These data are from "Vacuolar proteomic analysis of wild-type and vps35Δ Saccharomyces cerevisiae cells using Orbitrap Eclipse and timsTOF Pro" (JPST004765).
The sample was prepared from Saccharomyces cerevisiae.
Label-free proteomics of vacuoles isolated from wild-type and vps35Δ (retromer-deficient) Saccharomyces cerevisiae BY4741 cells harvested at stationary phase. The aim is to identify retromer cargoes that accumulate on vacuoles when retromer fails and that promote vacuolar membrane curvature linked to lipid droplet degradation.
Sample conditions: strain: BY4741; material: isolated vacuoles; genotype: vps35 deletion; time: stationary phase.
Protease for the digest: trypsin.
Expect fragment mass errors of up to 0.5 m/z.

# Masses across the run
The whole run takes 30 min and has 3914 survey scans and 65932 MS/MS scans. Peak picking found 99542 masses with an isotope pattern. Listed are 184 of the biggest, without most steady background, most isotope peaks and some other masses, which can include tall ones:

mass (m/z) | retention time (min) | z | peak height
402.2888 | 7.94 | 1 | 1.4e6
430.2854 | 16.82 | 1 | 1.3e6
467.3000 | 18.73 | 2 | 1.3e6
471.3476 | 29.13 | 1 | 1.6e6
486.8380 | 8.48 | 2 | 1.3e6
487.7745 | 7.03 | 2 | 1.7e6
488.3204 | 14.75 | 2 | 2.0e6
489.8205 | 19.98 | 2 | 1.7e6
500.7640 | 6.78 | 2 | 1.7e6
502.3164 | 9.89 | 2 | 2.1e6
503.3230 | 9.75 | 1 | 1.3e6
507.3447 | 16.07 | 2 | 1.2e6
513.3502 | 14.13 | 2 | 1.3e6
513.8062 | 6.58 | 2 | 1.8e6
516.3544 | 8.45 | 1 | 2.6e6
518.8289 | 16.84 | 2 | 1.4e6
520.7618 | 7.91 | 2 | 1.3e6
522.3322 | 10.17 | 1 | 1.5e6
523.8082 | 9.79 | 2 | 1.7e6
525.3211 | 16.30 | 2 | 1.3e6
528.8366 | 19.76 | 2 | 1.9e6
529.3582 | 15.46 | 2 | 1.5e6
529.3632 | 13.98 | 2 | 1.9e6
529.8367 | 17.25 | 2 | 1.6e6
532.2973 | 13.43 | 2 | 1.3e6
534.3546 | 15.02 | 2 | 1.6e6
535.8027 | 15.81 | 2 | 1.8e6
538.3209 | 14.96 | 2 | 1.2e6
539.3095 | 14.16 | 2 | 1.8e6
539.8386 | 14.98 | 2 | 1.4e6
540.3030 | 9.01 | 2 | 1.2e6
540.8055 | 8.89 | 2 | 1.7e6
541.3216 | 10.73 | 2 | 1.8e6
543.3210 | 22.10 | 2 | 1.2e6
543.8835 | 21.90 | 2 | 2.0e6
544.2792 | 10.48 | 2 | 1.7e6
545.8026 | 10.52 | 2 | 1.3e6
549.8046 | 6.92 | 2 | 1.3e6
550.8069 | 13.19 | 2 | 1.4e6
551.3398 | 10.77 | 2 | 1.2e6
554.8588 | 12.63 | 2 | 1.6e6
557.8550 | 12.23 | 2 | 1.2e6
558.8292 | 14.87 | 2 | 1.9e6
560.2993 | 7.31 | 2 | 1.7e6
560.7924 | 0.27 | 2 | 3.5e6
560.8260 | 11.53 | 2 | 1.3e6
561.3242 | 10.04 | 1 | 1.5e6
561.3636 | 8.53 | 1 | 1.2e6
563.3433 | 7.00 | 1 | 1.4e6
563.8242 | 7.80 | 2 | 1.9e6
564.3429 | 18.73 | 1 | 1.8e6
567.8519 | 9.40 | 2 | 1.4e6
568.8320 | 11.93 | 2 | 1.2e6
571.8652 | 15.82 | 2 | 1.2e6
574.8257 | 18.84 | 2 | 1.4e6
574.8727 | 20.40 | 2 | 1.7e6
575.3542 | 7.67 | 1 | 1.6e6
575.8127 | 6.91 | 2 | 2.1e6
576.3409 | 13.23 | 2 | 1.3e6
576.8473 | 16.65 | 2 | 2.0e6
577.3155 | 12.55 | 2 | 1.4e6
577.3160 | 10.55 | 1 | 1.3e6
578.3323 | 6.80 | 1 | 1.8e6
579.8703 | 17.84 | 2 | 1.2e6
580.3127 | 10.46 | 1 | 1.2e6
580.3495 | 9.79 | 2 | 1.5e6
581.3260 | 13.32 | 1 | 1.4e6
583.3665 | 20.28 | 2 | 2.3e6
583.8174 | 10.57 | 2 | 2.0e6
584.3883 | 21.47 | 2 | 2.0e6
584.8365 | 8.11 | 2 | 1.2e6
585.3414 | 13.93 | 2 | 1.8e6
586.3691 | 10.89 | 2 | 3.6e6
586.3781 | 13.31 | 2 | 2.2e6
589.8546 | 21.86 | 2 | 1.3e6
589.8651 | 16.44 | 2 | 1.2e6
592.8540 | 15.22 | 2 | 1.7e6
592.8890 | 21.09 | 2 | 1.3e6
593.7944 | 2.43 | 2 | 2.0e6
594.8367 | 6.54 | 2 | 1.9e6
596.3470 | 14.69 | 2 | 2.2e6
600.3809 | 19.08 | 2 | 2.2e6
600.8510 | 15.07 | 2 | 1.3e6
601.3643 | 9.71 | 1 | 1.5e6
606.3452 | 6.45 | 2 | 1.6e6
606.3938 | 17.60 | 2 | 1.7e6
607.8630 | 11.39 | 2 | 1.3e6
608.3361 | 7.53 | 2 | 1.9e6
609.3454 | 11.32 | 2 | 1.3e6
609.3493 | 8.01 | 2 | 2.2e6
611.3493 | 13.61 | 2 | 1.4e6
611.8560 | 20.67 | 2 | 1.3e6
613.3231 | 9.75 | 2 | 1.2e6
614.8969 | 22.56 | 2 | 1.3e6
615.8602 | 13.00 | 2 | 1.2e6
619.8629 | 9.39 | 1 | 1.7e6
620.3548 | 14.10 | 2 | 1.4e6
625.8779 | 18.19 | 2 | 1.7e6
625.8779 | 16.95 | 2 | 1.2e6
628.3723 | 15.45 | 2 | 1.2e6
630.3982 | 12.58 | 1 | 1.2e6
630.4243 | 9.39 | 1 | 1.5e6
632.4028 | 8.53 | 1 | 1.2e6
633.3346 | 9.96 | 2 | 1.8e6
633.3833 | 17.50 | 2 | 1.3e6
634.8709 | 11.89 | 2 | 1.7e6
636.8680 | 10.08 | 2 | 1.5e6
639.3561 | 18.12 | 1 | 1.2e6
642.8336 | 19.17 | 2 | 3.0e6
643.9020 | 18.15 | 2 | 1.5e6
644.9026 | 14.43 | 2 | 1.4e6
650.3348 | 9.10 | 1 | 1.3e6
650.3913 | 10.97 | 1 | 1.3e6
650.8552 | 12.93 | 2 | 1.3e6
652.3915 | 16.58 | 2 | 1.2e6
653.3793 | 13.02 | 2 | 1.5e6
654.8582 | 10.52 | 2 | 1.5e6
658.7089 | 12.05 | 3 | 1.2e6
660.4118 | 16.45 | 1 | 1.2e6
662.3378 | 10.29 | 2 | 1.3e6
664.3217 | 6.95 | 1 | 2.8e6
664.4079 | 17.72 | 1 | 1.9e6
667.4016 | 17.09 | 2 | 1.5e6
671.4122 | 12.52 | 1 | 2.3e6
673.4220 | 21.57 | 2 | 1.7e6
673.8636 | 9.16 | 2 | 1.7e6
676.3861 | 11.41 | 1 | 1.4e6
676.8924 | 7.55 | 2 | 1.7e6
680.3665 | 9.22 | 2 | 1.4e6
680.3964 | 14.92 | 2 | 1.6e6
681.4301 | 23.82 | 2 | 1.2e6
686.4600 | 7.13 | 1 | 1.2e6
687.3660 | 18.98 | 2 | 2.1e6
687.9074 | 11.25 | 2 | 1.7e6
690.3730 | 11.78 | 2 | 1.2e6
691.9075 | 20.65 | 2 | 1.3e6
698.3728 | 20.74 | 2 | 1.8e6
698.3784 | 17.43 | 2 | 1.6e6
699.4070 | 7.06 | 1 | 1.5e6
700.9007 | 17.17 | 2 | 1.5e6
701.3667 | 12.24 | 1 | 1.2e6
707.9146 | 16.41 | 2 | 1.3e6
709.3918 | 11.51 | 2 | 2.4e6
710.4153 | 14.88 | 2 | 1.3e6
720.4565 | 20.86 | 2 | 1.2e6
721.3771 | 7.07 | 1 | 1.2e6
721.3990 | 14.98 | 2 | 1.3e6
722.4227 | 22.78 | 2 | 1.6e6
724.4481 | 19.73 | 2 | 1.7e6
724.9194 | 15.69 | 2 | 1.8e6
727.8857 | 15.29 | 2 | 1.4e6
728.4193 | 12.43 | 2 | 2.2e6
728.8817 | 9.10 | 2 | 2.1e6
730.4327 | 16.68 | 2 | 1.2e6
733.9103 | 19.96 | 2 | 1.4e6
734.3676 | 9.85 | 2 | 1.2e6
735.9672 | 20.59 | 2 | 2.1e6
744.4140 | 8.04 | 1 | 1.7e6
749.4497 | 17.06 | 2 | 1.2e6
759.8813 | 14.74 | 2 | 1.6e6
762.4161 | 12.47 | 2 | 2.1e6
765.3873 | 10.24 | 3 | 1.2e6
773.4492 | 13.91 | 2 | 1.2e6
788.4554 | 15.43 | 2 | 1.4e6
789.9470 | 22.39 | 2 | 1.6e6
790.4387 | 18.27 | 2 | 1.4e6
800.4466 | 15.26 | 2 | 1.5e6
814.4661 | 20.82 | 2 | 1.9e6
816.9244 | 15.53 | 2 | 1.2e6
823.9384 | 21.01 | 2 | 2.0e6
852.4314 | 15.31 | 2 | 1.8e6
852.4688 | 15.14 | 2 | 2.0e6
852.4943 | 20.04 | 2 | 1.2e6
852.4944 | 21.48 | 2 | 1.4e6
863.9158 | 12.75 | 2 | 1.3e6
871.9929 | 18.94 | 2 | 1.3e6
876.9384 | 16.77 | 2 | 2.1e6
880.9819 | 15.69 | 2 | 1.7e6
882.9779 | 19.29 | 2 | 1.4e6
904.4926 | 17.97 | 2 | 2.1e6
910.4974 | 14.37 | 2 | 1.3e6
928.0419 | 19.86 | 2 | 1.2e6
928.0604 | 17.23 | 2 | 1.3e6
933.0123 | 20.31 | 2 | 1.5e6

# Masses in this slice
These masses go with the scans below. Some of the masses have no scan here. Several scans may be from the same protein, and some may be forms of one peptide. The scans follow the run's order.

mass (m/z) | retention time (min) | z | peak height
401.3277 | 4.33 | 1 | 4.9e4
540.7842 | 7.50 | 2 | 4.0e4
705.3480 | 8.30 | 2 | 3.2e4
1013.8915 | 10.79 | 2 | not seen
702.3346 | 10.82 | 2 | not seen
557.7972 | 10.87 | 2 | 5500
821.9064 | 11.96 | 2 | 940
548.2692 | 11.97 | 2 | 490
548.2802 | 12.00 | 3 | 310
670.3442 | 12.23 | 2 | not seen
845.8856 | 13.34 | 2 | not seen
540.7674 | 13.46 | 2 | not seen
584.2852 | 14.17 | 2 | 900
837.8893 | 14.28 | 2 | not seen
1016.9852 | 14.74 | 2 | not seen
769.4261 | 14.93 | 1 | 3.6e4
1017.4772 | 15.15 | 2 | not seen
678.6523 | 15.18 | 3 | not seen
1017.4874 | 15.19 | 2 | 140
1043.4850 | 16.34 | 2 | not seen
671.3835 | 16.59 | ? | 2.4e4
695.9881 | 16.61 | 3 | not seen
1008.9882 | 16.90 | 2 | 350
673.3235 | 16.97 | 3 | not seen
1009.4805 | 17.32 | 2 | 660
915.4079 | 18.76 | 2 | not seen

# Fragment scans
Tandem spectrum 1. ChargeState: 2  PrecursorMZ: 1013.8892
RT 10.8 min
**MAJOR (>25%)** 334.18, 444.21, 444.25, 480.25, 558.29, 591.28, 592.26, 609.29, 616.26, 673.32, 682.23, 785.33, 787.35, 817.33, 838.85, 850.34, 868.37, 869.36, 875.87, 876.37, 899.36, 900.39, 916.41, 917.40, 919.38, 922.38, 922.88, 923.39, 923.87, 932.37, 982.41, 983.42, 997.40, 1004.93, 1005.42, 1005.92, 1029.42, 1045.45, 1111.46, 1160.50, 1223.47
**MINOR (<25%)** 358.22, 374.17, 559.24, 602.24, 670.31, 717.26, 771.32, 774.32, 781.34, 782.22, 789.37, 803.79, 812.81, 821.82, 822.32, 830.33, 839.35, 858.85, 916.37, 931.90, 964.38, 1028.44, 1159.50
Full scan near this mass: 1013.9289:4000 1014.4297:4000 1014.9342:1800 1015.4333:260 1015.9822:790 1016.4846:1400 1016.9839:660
Proposed peptides:
1. TEVNNDNEENSGDEEGQF (99%)
Fragment annotation: 444.21 is b4; 480.25 is y4; 558.29 is b5; 559.24 is b5 M+1; 609.29 is y5; 673.32 is b6; 781.34 is y7; 787.35 is b7; 850.34 is y8-18; 868.37 is y8; 869.36 is y8 M+1; 899.36 is b8-17; 900.39 is b8-17 M+1; 916.41 is b8; 917.40 is b8 M+1; 964.38 is y9-18; 982.41 is y9; 1004.93 is prec-18(2+); 1028.44 is b9-17; 1045.45 is b9; 1111.46 is y10; 1159.50 is b10; 1223.47 is y11-17

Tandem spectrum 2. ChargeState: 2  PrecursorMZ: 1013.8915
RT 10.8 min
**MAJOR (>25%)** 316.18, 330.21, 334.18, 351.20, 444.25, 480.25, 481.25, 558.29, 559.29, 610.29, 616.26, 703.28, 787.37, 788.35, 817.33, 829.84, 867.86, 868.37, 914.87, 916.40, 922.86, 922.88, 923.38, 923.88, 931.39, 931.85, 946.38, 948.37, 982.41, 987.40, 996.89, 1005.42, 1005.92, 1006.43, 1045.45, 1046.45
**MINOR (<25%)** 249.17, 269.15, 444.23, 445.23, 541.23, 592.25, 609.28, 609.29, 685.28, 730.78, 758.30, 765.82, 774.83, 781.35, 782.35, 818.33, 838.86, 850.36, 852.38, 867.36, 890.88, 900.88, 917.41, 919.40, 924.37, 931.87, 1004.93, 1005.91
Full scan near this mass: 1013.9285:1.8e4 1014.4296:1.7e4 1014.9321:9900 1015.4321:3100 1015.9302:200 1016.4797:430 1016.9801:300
The same precursor as scan 1 and at about the same time. Recurring here: that scan's b7, b8, b9, y4, y5, y7, y8 and y9.
Proposed peptides:
1. TEVNNDNEENSGDEEGQF (99%)
Fragment annotation: 330.21 is b3; 351.20 is y3; 444.25 is b4; 445.23 is b4 M+1; 480.25 is y4; 481.25 is y4 M+1; 541.23 is b5-17; 558.29 is b5; 592.25 is y5-17; 609.29 is y5; 781.35 is y7; 787.37 is b7; 850.36 is y8-18; 868.37 is y8; 916.40 is b8; 917.41 is b8 M+1; 982.41 is y9; 1004.93 is prec-18(2+); 1045.45 is b9; 1046.45 is b9 M+1

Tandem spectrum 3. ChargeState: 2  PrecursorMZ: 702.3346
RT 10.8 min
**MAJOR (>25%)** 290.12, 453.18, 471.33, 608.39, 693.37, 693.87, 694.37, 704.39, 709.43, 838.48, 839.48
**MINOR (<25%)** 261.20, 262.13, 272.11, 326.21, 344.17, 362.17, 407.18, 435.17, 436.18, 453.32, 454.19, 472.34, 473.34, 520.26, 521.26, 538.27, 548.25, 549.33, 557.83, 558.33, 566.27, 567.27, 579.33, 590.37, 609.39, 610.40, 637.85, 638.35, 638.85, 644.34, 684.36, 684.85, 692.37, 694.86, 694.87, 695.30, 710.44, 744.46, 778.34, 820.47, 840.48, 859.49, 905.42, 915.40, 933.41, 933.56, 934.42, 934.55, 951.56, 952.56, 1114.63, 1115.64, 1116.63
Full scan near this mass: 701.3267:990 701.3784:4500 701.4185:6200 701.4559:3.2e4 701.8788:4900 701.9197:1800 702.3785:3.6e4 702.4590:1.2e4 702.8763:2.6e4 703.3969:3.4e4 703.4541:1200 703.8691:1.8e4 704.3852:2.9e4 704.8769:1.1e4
Proposed peptides:
1. EC(cam)YIETHPLNK (99%)
Fragment annotation: 261.20 is y2; 272.11 is b2-18; 290.12 is b2; 435.17 is b3-18; 453.18 is b3; 471.33 is y4; 472.34 is y4 M+1; 538.27 is a4; 548.25 is b4-18; 557.83 is y9(2+); 566.27 is b4; 567.27 is b4 M+1; 590.37 is y5-18; 608.39 is y5; 609.39 is y5 M+1; 637.85 is y10(2+); 692.37 is y6-17; 693.37 is prec-18(2+); 709.43 is y6; 710.44 is y6 M+1; 778.34 is b6-18; 820.47 is y7-18; 838.48 is y7; 839.48 is y7 M+1; 905.42 is a7; 915.40 is b7-18; 933.41 is b7; 951.56 is y8; 952.56 is y8 M+1; 1114.63 is y9; 1115.64 is y9 M+1

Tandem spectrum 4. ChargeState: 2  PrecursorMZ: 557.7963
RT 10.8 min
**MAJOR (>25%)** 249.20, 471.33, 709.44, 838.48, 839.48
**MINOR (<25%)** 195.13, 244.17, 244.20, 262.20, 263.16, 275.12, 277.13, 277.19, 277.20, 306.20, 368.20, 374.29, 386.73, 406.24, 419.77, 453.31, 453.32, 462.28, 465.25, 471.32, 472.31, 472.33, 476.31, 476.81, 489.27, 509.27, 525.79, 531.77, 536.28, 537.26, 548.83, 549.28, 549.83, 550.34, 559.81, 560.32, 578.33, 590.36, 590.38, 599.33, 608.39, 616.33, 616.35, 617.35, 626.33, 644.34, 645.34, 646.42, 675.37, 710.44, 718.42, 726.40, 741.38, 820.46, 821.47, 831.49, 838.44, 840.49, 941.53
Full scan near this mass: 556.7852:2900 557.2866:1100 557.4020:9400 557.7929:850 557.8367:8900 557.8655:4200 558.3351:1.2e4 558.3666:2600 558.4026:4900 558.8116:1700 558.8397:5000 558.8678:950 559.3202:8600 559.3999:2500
Relative to scan 3, the neutral mass is about 289.08 Da lighter. The peaks in common include that scan's y4, y5, y6 and y7. Shifted by that mass: scan 3's b4 to 277.20 (b2 here), b7 to 644.34 (b5 here).
Proposed peptides:
1. YIETHPLNK (99%)
Fragment annotation: 244.17 is y2-17; 249.20 is a2; 277.20 is b2; 374.29 is y3; 406.24 is b3; 419.77 is y7(2+); 453.31 is y4-18; 471.33 is y4; 472.31 is y4 M+1; 489.27 is b4-18; 548.83 is prec-18(2+); 608.39 is y5; 616.35 is a5; 626.33 is b5-18; 644.34 is b5; 645.34 is b5 M+1; 709.44 is y6; 710.44 is y6 M+1; 741.38 is b6; 820.46 is y7-18; 821.47 is y7-17; 838.48 is y7

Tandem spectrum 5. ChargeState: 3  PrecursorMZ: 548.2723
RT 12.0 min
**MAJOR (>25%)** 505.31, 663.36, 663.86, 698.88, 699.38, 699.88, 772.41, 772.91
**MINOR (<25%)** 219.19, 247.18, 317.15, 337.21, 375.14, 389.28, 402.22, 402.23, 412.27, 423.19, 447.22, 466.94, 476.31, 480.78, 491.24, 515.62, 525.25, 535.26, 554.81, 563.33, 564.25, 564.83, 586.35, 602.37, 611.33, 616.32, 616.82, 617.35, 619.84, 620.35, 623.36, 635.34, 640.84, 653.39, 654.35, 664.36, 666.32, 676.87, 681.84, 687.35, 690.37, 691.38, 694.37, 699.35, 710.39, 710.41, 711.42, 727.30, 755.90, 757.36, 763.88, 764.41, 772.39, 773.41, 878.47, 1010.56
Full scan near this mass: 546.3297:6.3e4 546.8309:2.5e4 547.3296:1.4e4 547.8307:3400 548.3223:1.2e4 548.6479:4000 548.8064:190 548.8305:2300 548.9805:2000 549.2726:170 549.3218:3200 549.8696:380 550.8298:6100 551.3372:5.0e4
Proposed peptides:
1. VFASNDGGK(cam)SFSEIK (70%)
Fragment annotation: 219.19 is a2; 247.18 is b2; 389.28 is y3; 476.31 is y4; 505.31 is y9(2+); 616.32 is b6-18; 619.84 is y11(2+); 623.36 is y5; 663.36 is y12(2+); 698.88 is y13(2+); 710.41 is y6; 711.42 is y6 M+1; 772.41 is y14(2+)

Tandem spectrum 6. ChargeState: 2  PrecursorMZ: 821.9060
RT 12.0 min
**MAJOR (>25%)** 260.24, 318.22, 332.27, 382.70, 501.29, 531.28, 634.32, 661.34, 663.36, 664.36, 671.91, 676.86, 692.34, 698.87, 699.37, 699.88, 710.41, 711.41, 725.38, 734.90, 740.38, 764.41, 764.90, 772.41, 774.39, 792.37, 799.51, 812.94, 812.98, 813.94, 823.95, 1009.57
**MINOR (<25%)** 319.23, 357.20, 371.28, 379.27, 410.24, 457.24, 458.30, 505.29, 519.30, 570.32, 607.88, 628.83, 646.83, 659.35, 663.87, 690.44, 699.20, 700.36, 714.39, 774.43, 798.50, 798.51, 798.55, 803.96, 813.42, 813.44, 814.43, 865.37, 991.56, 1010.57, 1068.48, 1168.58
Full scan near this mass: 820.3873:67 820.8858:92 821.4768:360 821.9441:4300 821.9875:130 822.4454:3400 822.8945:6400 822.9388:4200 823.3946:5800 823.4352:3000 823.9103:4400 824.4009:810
Proposed peptides:
1. VFASNDGGK(cam)SFSEIK (70%)
Fragment annotation: 260.24 is y2; 318.22 is b3; 371.28 is y3-18; 501.29 is b5-18; 505.29 is y9(2+); 519.30 is b5; 634.32 is b6; 663.36 is y12(2+); 698.87 is y13(2+); 710.41 is y6; 772.41 is y14(2+); 812.98 is prec-18(2+); 991.56 is y9-18; 1009.57 is y9; 1010.57 is y9 M+1

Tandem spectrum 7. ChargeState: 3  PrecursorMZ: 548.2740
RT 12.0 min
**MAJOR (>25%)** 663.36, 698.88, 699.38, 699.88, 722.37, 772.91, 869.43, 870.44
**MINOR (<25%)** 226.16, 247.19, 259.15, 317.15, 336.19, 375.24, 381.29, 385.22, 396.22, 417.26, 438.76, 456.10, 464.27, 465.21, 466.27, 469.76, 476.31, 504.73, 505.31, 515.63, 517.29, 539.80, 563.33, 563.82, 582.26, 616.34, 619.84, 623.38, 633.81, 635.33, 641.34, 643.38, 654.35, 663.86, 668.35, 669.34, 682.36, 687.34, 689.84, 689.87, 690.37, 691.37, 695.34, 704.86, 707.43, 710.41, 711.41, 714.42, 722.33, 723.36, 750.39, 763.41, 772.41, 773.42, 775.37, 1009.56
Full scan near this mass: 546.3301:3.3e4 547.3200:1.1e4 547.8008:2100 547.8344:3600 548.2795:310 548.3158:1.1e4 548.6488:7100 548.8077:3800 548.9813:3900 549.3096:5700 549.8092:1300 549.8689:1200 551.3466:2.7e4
Proposed peptides:
1. VFASNDGGK(cam)SFSEIK (70%)
Fragment annotation: 247.19 is b2; 476.31 is y4; 505.31 is y9(2+); 616.34 is b6-18; 619.84 is y11(2+); 623.38 is y5; 654.35 is y12-18(2+); 663.36 is y12(2+); 689.87 is y13-18(2+); 691.37 is b7; 698.88 is y13(2+); 710.41 is y6; 772.41 is y14(2+); 1009.56 is y9

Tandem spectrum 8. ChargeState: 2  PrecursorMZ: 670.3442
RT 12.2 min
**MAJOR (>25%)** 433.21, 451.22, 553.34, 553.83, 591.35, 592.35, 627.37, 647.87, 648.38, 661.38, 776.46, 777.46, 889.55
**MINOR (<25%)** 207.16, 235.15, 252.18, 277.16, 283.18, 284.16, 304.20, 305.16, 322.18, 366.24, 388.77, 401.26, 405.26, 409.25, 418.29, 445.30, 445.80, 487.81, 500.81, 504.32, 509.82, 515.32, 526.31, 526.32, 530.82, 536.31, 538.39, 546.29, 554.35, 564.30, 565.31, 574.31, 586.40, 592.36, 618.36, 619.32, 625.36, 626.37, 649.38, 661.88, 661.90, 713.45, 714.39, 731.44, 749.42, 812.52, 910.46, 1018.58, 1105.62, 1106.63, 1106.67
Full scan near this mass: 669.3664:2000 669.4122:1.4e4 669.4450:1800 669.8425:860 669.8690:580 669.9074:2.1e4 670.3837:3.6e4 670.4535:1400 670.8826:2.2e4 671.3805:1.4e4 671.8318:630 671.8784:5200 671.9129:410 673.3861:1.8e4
Proposed peptides:
1. SFSEIK(cam)SSLER (90%)
Fragment annotation: 207.16 is a2; 235.15 is b2; 304.20 is y2 or b3-18; 322.18 is b3; 388.77 is y6(2+); 433.21 is b4-18; 445.30 is y7(2+); 451.22 is b4; 504.32 is y4; 509.82 is y8(2+) or b9-18(2+); 536.31 is a5; 546.29 is b5-18; 553.34 is y9(2+); 564.30 is b5; 591.35 is y5; 592.35 is y5 M+1; 661.38 is prec-18(2+); 731.44 is b6-18; 749.42 is b6; 776.46 is y6; 777.46 is y6 M+1; 889.55 is y7; 1018.58 is y8 or b9-18; 1105.62 is y9; 1106.63 is y9 M+1

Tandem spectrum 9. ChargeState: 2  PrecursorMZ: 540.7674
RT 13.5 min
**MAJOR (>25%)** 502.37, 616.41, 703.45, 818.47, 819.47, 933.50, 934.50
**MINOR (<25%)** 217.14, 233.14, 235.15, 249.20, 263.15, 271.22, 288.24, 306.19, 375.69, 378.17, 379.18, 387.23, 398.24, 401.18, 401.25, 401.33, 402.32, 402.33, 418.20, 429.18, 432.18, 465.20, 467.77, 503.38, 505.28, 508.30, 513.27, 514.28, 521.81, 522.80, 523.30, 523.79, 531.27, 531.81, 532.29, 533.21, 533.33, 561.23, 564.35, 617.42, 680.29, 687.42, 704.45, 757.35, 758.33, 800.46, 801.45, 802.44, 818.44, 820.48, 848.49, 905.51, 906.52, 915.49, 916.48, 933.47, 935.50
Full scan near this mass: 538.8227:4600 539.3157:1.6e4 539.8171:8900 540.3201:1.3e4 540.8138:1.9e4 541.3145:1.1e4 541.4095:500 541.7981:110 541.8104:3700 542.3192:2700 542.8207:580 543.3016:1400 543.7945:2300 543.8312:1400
Proposed peptides:
1. FDDSNTLIR (99%)
Fragment annotation: 235.15 is a2; 263.15 is b2; 271.22 is y2-17; 288.24 is y2; 378.17 is b3; 379.18 is b3 M+1; 401.33 is y3; 402.32 is y3 M+1; 465.20 is b4; 502.37 is y4; 503.38 is y4 M+1; 531.81 is prec-18(2+); 561.23 is b5-18; 616.41 is y5; 617.42 is y5 M+1; 680.29 is b6; 703.45 is y6; 704.45 is y6 M+1; 800.46 is y7-18; 818.47 is y7; 819.47 is y7 M+1; 915.49 is y8-18; 916.48 is y8-17; 933.50 is y8; 934.50 is y8 M+1

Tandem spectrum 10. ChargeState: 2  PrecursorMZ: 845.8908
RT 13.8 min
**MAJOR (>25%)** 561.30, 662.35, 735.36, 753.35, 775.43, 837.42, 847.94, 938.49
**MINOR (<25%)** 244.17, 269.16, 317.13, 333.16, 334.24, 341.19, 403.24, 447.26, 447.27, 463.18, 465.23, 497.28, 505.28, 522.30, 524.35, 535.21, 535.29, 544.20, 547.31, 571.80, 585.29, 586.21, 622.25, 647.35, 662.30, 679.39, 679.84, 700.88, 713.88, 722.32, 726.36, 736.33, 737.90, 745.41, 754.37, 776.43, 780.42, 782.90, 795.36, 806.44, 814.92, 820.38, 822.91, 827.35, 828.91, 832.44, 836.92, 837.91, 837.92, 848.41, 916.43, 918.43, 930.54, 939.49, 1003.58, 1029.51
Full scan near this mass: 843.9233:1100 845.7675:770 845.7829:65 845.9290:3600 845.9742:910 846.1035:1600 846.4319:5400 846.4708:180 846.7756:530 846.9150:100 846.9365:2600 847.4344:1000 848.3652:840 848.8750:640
Proposed peptides:
1. AM(ox)NGSYLYITNDQGK (85%)
Fragment annotation: 333.16 is b3; 447.26 is y4; 561.30 is y5; 622.25 is b6-18; 662.35 is y6; 679.84 is y12(2+); 735.36 is b7-18; 753.35 is b7; 754.37 is b7 M+1; 775.43 is y7; 776.43 is y7 M+1; 836.92 is prec-18(2+); 916.43 is b8; 938.49 is y8; 939.49 is y8 M+1; 1029.51 is b9

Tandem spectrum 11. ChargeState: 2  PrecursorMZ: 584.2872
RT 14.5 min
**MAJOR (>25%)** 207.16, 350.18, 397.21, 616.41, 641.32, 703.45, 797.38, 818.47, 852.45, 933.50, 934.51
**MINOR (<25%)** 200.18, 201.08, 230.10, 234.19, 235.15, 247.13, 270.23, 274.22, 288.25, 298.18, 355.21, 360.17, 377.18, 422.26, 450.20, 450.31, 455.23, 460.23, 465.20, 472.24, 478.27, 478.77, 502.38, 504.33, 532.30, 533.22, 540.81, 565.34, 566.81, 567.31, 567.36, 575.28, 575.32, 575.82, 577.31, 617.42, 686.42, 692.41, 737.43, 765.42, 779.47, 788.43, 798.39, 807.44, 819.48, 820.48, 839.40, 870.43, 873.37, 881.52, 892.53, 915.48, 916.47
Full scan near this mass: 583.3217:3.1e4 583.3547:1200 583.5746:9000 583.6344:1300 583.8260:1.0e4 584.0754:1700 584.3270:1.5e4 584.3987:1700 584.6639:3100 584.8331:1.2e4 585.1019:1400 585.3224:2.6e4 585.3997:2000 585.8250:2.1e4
Compared with scan 9, the neutral mass is about 87.04 Da heavier. The peaks in common include scan 9's y2, y4, y5, y6, y7 and y8. Shifted by that mass: that scan's b2 to 350.18 (b3 here), b3 to 465.20 (b4 here).
Proposed peptides:
1. SFDDSNTLIR (99%)
Fragment annotation: 207.16 is a2; 235.15 is b2; 270.23 is y2-18; 288.25 is y2; 350.18 is b3; 465.20 is b4; 502.38 is y4; 540.81 is y9(2+); 575.32 is prec-18(2+); 616.41 is y5; 617.42 is y5 M+1; 686.42 is y6-17; 703.45 is y6; 818.47 is y7; 819.48 is y7 M+1; 915.48 is y8-18; 933.50 is y8; 934.51 is y8 M+1

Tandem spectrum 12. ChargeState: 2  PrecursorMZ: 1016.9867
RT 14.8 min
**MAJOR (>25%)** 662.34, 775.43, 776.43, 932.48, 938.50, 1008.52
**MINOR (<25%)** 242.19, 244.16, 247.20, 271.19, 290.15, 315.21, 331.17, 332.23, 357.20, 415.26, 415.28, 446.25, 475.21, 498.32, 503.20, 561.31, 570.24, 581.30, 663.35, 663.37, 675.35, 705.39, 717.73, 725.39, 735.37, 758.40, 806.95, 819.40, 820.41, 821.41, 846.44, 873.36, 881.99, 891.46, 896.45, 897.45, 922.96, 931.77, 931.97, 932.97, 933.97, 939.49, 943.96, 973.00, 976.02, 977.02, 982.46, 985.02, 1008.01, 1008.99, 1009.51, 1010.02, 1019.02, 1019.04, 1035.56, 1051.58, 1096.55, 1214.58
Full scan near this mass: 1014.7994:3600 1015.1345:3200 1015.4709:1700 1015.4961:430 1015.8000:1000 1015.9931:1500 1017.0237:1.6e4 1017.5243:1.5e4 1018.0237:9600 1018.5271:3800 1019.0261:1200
Compared with scan 10, this peptide measures about 342.19 Da heavier. The peaks in common include scan 10's y6, y7 and y8. Shifted by that mass: that scan's b3 to 675.35 (b7 here).
Proposed peptides:
1. AVATAM(ox)NGSYLYITNDQGK (99%)
Fragment annotation: 242.19 is b3; 332.23 is y3; 561.31 is y5 or b6; 662.34 is y6; 663.35 is y6 M+1; 675.35 is b7; 758.40 is y7-17; 775.43 is y7; 819.40 is b9; 820.41 is b9 M+1; 896.45 is y16(2+); 922.96 is y17-18(2+); 931.97 is y17(2+); 938.50 is y8; 939.49 is y8 M+1; 982.46 is b10; 1008.01 is prec-18(2+); 1051.58 is y9; 1214.58 is y10

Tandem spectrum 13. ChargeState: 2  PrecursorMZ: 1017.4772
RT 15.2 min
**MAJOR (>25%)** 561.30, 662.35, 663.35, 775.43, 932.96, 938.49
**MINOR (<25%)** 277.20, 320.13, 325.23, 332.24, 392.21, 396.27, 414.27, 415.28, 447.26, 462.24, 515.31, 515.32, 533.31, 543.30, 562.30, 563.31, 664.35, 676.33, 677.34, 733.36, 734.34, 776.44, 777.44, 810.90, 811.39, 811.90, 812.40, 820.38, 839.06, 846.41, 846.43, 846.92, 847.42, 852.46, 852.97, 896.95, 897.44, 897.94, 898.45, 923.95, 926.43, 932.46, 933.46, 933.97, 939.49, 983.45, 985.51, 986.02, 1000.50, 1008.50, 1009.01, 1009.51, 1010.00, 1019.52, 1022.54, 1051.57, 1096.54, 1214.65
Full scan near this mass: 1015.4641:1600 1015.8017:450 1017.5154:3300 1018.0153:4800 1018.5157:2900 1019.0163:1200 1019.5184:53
Against scan 12, this peptide measures about 0.98 Da heavier. Shared peaks include scan 12's y3, y6, y7, y8, y9, y10, y16(2+) and y17(2+).
Proposed peptides:
1. AVATAM(ox)N(deam)GSYLYITNDQGK (98%)
Fragment annotation: 325.23 is b4-18; 332.24 is y3; 396.27 is b5-18; 414.27 is b5; 415.28 is b5 M+1; 447.26 is y4; 533.31 is a6; 543.30 is b6-18 or y5-18; 561.30 is y5 or b6; 662.35 is y6; 663.35 is y6 M+1; 676.33 is b7; 733.36 is b8; 734.34 is b8 M+1; 775.43 is y7; 776.44 is y7 M+1; 810.90 is y14(2+); 820.38 is b9; 846.41 is y15(2+); 896.95 is y16(2+); 932.46 is y17(2+); 938.49 is y8; 939.49 is y8 M+1; 983.45 is b10; 1008.50 is prec-18(2+); 1051.57 is y9; 1096.54 is b11; 1214.65 is y10

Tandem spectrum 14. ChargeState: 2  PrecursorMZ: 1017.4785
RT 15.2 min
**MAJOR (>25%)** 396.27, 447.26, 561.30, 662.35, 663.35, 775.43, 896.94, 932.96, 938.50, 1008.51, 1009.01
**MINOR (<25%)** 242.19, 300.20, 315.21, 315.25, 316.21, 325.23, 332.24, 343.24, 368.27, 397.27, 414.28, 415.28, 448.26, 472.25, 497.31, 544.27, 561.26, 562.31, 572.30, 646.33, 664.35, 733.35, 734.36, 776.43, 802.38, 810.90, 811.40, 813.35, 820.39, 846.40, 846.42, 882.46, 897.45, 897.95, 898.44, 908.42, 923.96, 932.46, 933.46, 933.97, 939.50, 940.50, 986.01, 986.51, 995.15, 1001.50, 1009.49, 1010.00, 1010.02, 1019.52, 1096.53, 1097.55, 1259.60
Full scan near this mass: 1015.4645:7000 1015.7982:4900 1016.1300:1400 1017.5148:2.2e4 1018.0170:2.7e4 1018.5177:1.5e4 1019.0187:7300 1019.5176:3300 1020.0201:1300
Same precursor as scan 13 and at about the same time. Shared peaks include that scan's y4, y6, y7, y8, y14(2+), y15(2+), y16(2+) and y17(2+).
Proposed peptides:
1. AVATAM(ox)N(deam)GSYLYITNDQGK (95%)
Fragment annotation: 242.19 is b3; 315.25 is a4 or y3-17; 325.23 is b4-18; 332.24 is y3; 343.24 is b4; 396.27 is b5-18; 414.28 is b5; 447.26 is y4; 448.26 is y4 M+1; 561.30 is y5 or b6; 662.35 is y6; 663.35 is y6 M+1; 733.35 is b8; 734.36 is b8 M+1; 775.43 is y7; 776.43 is y7 M+1; 802.38 is b9-18; 810.90 is y14(2+); 820.39 is b9; 846.42 is y15(2+); 896.94 is y16(2+); 932.46 is y17(2+); 938.50 is y8; 939.50 is y8 M+1; 1008.51 is prec-18(2+); 1096.53 is b11; 1259.60 is b12

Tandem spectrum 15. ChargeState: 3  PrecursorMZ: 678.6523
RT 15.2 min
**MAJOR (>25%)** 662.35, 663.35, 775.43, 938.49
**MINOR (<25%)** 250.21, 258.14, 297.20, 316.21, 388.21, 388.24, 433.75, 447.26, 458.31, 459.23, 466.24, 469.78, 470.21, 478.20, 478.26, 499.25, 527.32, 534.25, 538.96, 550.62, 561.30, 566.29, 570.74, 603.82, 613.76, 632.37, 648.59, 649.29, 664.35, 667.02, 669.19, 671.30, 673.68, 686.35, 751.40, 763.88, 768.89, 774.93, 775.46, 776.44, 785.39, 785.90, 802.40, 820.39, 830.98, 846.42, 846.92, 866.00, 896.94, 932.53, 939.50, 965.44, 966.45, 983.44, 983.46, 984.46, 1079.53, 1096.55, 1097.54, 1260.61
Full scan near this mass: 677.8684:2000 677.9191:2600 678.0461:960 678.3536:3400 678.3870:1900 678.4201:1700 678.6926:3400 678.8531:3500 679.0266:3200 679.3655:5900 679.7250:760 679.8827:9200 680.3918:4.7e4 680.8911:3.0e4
Same neutral mass as scan 13, at another charge and at about the same time. The peaks in common include that scan's b11, y4, y6, y7, y8, y15(2+), y16(2+) and y17(2+).
Proposed peptides:
1. AVATAM(ox)N(deam)GSYLYITNDQGK (90%)
Fragment annotation: 388.24 is y7(2+); 447.26 is y4; 469.78 is y8(2+); 561.30 is y5 or b6; 662.35 is y6; 663.35 is y6 M+1; 775.43 is y7; 785.39 is b15-18(2+); 820.39 is b9; 846.42 is y15(2+); 896.94 is y16(2+); 932.53 is y17(2+); 938.49 is y8; 939.50 is y8 M+1; 965.44 is b10-18; 983.44 is b10; 1079.53 is b11-17; 1096.55 is b11

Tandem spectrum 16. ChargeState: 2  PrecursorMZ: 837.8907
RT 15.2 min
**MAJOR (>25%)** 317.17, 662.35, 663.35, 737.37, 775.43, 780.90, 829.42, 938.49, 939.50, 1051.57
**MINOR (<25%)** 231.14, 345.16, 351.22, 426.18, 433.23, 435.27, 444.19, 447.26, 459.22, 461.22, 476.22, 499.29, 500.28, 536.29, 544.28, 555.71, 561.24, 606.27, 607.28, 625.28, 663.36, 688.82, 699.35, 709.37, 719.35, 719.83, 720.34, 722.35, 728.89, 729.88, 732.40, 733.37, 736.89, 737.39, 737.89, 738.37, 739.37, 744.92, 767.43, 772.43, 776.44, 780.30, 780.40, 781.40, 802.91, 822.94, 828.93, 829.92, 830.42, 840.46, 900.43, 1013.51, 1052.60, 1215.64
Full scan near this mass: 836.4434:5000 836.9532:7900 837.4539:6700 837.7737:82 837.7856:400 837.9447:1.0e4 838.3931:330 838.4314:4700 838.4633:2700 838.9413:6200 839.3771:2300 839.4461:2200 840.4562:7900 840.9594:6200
Compared with scan 10, the neutral mass is about 16.00 Da lighter. The peaks in common include that scan's y4, y5, y6, y7 and y8. Moved by the same mass: that scan's b3 to 317.17, b7 to 737.37, b8 to 900.43, b9 to 1013.51.
Proposed peptides:
1. AMNGSYLYITNDQGK (99%)
Fragment annotation: 317.17 is b3; 433.23 is a5; 444.19 is b5-17; 447.26 is y4; 461.22 is b5; 544.28 is y5-17; 561.24 is y5; 606.27 is b6-18; 607.28 is b6-17; 662.35 is y6; 663.35 is y6 M+1; 709.37 is a7; 719.35 is b7-18; 720.34 is b7-17; 736.89 is y13(2+); 737.37 is b7; 775.43 is y7; 776.44 is y7 M+1; 828.93 is prec-18(2+); 900.43 is b8; 938.49 is y8; 1013.51 is b9; 1051.57 is y9; 1052.60 is y9 M+1

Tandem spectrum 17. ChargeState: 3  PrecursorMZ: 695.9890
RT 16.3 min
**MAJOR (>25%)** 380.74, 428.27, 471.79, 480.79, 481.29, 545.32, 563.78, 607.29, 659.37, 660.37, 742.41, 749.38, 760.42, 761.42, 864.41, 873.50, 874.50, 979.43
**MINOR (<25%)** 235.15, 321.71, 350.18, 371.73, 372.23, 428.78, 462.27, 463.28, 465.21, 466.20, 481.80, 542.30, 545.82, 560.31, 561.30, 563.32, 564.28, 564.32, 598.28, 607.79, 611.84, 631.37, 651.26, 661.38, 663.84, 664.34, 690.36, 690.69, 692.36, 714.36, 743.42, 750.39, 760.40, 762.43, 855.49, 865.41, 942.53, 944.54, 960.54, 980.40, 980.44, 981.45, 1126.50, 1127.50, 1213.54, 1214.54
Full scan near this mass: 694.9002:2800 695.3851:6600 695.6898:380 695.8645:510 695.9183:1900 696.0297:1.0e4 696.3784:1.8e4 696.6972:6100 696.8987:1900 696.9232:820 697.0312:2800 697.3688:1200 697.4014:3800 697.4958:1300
Proposed peptides:
1. KQDTSVTISFDDGETWEK (99%)
Fragment annotation: 372.23 is b3; 380.74 is b7(2+); 462.27 is y3; 471.79 is b9-18(2+); 480.79 is b9(2+); 542.30 is b5-18; 545.32 is y4-18 or b10-18(2+); 560.31 is b5; 563.32 is y4; 563.78 is y9(2+); 598.28 is y10-18(2+); 607.29 is y10(2+); 611.84 is b11(2+); 631.37 is a6; 659.37 is b6; 660.37 is b6 M+1; 663.84 is y11(2+); 690.36 is prec-18(3+); 692.36 is y5; 714.36 is y12(2+); 742.41 is b7-18; 749.38 is y6; 750.39 is y6 M+1; 760.42 is b7; 761.42 is b7 M+1; 855.49 is b8-18; 864.41 is y7; 865.41 is y7 M+1; 873.50 is b8; 874.50 is b8 M+1; 942.53 is b9-18; 960.54 is b9; 979.43 is y8; 980.40 is y8 M+1; 1126.50 is y9; 1213.54 is y10; 1214.54 is y10 M+1

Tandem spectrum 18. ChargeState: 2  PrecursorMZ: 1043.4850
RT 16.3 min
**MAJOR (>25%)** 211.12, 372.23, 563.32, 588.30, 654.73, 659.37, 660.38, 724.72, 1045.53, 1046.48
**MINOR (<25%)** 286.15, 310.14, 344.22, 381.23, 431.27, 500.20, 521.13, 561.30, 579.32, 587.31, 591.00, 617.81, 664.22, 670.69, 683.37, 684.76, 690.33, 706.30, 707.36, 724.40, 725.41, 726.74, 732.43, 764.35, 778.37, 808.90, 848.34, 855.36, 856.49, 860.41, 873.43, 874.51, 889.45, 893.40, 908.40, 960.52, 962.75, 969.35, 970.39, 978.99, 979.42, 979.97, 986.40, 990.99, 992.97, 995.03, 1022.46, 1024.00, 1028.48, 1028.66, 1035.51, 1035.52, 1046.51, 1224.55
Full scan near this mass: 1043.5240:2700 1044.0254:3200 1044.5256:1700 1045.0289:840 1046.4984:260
Same neutral mass as scan 17, at another charge and at about the same time. Recurring here: that scan's b3, b6, b8, b9, y4 and y8.
Proposed peptides:
1. KQDTSVTISFDDGETWEK (90%)
Fragment annotation: 344.22 is a3; 372.23 is b3; 563.32 is y4; 659.37 is b6; 732.43 is a7 or y6-17; 855.36 is b8-18; 873.43 is b8; 960.52 is b9; 979.42 is y8

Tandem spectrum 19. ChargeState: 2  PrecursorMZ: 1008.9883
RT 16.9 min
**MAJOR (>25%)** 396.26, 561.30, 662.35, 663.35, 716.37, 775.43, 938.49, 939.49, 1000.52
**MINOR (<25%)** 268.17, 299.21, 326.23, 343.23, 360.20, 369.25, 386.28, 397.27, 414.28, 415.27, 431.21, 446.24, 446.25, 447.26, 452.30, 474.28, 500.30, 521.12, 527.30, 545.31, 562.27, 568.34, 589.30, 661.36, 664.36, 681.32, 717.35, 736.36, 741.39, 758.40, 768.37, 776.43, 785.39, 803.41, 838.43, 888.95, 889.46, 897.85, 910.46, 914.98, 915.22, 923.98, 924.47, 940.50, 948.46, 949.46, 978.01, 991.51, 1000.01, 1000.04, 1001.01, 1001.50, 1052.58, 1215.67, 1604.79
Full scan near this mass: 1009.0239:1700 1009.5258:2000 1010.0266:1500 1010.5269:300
Relative to scan 12, the neutral mass is about 16.00 Da lighter. Shared peaks include that scan's y6, y7 and y8. Moved by the same mass, divided by the ion's charge: that scan's b9 to 803.41, y17(2+) to 923.98.
Proposed peptides:
1. AVATAMNGSYLYITNDQGK (99%)
Fragment annotation: 343.23 is b4; 386.28 is a5; 396.26 is b5-18; 397.27 is b5-18 M+1; 414.28 is b5; 447.26 is y4; 527.30 is b6-18; 545.31 is b6; 561.30 is y5; 562.27 is y5 M+1; 662.35 is y6; 663.35 is y6 M+1; 716.37 is b8; 717.35 is b8 M+1; 758.40 is y7-17; 775.43 is y7; 776.43 is y7 M+1; 785.39 is b9-18; 803.41 is b9; 914.98 is y17-18(2+); 923.98 is y17(2+); 938.49 is y8; 939.49 is y8 M+1; 948.46 is b10-18; 1000.01 is prec-18(2+)

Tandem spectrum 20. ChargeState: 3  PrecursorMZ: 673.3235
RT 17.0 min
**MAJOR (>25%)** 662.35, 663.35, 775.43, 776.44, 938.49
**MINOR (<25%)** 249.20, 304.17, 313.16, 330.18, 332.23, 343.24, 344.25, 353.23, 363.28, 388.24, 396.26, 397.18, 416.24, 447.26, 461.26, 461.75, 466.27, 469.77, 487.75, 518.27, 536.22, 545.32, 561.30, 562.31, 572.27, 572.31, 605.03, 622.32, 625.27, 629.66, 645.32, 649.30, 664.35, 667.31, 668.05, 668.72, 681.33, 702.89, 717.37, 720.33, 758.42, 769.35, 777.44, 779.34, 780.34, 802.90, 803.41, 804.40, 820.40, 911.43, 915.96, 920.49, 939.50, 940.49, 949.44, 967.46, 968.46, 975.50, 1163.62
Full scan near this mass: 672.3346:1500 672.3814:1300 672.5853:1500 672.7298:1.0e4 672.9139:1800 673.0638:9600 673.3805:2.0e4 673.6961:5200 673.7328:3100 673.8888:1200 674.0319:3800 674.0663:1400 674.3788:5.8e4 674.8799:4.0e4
Relative to scan 19, this peptide measures about 0.99 Da heavier. The peaks in common include scan 19's b4, b6, y4, y5, y6, y7 and y8.
Proposed peptides:
1. AVATAMN(deam)GSYLYITNDQGK (95%)
Fragment annotation: 332.23 is y3; 343.24 is b4; 396.26 is b5-18; 447.26 is y4; 545.32 is b6; 561.30 is y5; 562.31 is y5 M+1; 622.32 is b12(2+); 645.32 is y6-17; 662.35 is y6; 663.35 is y6 M+1; 717.37 is b8; 758.42 is y7-17; 775.43 is y7; 802.90 is y14(2+); 804.40 is b9; 920.49 is y8-18; 938.49 is y8; 939.50 is y8 M+1; 949.44 is b10-18; 967.46 is b10; 968.46 is b10 M+1

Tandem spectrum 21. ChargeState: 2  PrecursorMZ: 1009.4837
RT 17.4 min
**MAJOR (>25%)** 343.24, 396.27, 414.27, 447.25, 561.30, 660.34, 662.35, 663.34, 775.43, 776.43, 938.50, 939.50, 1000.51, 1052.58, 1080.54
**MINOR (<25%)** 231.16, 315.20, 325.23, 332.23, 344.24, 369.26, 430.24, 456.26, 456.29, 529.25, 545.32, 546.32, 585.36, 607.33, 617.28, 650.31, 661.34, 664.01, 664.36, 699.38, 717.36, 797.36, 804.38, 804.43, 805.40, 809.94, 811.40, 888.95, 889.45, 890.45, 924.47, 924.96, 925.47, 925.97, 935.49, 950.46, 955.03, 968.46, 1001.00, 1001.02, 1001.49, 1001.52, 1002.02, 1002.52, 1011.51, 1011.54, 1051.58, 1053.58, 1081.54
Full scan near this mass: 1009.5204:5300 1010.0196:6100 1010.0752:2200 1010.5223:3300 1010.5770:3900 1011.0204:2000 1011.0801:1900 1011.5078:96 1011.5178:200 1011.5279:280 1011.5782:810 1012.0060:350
Same neutral mass as scan 20, in a different charge state and at about the same time. Recurring here: that scan's b8, b9, y3, y4, y5, y6, y7 and y8.
Proposed peptides:
1. AVATAMN(deam)GSYLYITNDQGK (95%)
Fragment annotation: 315.20 is a4 or y3-17; 325.23 is b4-18; 332.23 is y3; 343.24 is b4; 396.27 is b5-18; 414.27 is b5; 430.24 is y4-17; 447.25 is y4; 545.32 is b6; 561.30 is y5; 660.34 is b7; 661.34 is b7 M+1; 662.35 is y6; 663.34 is y6 M+1; 699.38 is b8-18; 717.36 is b8; 775.43 is y7; 776.43 is y7 M+1; 804.38 is b9; 888.95 is y16(2+); 924.47 is y17(2+); 938.50 is y8; 939.50 is y8 M+1; 950.46 is b10-17; 1000.51 is prec-18(2+); 1051.58 is y9; 1052.58 is a11; 1080.54 is b11; 1081.54 is b11 M+1

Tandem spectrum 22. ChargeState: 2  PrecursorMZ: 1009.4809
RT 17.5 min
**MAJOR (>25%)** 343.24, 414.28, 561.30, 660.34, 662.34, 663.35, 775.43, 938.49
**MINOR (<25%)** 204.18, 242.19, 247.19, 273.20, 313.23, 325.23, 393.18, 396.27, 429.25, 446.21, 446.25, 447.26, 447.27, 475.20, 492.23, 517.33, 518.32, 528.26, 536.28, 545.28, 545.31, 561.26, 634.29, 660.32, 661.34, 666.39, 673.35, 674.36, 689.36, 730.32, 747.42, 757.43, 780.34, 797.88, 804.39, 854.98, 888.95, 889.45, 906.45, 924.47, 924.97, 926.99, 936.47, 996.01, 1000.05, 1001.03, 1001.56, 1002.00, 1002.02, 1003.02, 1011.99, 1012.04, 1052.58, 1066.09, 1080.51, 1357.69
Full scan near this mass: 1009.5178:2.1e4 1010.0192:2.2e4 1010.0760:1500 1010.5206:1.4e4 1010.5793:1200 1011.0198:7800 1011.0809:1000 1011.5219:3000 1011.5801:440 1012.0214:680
Same neutral mass as scan 20, in a different charge state. Shared peaks include that scan's b4, b6, b9, y4, y5, y6, y7 and y8.
Proposed peptides:
1. AVATAMN(deam)GSYLYITNDQGK (98%)
Fragment annotation: 204.18 is y2; 242.19 is b3; 325.23 is b4-18; 343.24 is b4; 396.27 is b5-18; 414.28 is b5; 429.25 is y4-18; 447.26 is y4; 517.33 is a6; 528.26 is b6-17; 545.31 is b6; 561.30 is y5; 660.34 is b7; 661.34 is b7 M+1; 662.34 is y6; 663.35 is y6 M+1; 689.36 is a8; 757.43 is y7-18; 775.43 is y7; 804.39 is b9; 888.95 is y16(2+); 924.47 is y17(2+); 938.49 is y8; 1052.58 is a11; 1080.51 is b11

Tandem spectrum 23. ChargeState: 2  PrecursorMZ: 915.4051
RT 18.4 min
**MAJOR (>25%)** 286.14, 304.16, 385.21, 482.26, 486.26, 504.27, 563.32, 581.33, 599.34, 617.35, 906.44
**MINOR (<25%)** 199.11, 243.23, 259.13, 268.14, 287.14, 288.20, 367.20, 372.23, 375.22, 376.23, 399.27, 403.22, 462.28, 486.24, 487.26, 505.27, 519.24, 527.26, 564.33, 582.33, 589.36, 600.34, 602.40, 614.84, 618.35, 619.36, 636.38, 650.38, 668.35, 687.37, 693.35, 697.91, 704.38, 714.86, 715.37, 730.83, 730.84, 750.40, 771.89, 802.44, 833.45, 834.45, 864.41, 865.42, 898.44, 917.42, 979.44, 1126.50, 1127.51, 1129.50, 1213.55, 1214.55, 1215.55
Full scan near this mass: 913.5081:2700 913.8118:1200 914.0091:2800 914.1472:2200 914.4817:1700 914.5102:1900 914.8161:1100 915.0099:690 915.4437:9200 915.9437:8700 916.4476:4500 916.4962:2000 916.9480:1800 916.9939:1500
Relative to scan 17, the neutral mass is about 256.15 Da lighter. The peaks in common include that scan's y3, y4, y7, y8, y9 and y10. Moved by the same mass: scan 17's b5 to 304.16 (b3 here), b6 to 403.22 (b4 here), b7 to 504.27 (b5 here), b8 to 617.35 (b6 here), b9 to 704.38 (b7 here).
Proposed peptides:
1. DTSVTISFDDGETWEK (99%)
Fragment annotation: 199.11 is b2-18; 259.13 is y2-17; 286.14 is b3-18; 304.16 is b3; 375.22 is a4; 385.21 is b4-18; 403.22 is b4; 462.28 is y3; 486.26 is b5-18; 487.26 is b5-18 M+1; 504.27 is b5; 505.27 is b5 M+1; 563.32 is y4; 564.33 is y4 M+1; 589.36 is a6; 599.34 is b6-18; 600.34 is b6-18 M+1; 617.35 is b6; 618.35 is b6 M+1; 704.38 is b7; 833.45 is b8-18; 864.41 is y7; 906.44 is prec-18(2+); 979.44 is y8; 1126.50 is y9; 1213.55 is y10; 1214.55 is y10 M+1

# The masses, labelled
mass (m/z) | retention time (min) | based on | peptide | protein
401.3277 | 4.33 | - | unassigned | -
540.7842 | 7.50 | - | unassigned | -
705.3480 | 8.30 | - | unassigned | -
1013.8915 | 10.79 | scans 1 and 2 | TEVNNDNEENSGDEEGQF | PEP1
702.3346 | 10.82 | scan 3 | EC(cam)YIETHPLNK | PEP1
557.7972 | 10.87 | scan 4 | YIETHPLNK | PEP1
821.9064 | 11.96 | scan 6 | VFASNDGGK(cam)SFSEIK (uncertain) | PEP1, if the peptide is right
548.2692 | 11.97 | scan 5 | VFASNDGGK(cam)SFSEIK (uncertain) | PEP1, if the peptide is right
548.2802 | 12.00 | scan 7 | VFASNDGGK(cam)SFSEIK (uncertain) | PEP1, if the peptide is right
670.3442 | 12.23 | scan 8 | SFSEIK(cam)SSLER | PEP1
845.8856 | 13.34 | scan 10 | AM(ox)NGSYLYITNDQGK | PEP1
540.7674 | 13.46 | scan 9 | FDDSNTLIR | PEP1 (or a close relative)
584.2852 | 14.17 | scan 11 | SFDDSNTLIR | PEP1
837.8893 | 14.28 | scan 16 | AMNGSYLYITNDQGK | PEP1
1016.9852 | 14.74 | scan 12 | AVATAM(ox)NGSYLYITNDQGK | PEP1
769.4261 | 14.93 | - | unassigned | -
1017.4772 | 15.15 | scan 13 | AVATAM(ox)N(deam)GSYLYITNDQGK | PEP1
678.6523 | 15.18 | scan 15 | AVATAM(ox)N(deam)GSYLYITNDQGK | PEP1
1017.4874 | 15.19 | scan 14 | AVATAM(ox)N(deam)GSYLYITNDQGK | PEP1
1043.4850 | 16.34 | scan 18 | KQDTSVTISFDDGETWEK | PEP1
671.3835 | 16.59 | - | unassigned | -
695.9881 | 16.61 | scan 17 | KQDTSVTISFDDGETWEK | PEP1
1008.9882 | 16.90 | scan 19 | AVATAMNGSYLYITNDQGK | PEP1
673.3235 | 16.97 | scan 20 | AVATAMN(deam)GSYLYITNDQGK | PEP1
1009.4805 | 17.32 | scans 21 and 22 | AVATAMN(deam)GSYLYITNDQGK | PEP1
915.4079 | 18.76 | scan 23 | DTSVTISFDDGETWEK | PEP1

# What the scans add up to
- Scans 1, 2, 3, 4, 8, 9, 10, 11, 12, 13, 14, 15, 16, 17, 18, 19, 20, 21, 22 and 23: 10 peptides of Vacuolar protein sorting/targeting protein VPS10 (PEP1, P32319). These scans cover residues 41-68, 90-108, 126-136, 149-166 and 187-197 of its 1579 residues. 1 of the peptides could also come from a close relative. Scans 5, 6 and 7 may belong here too.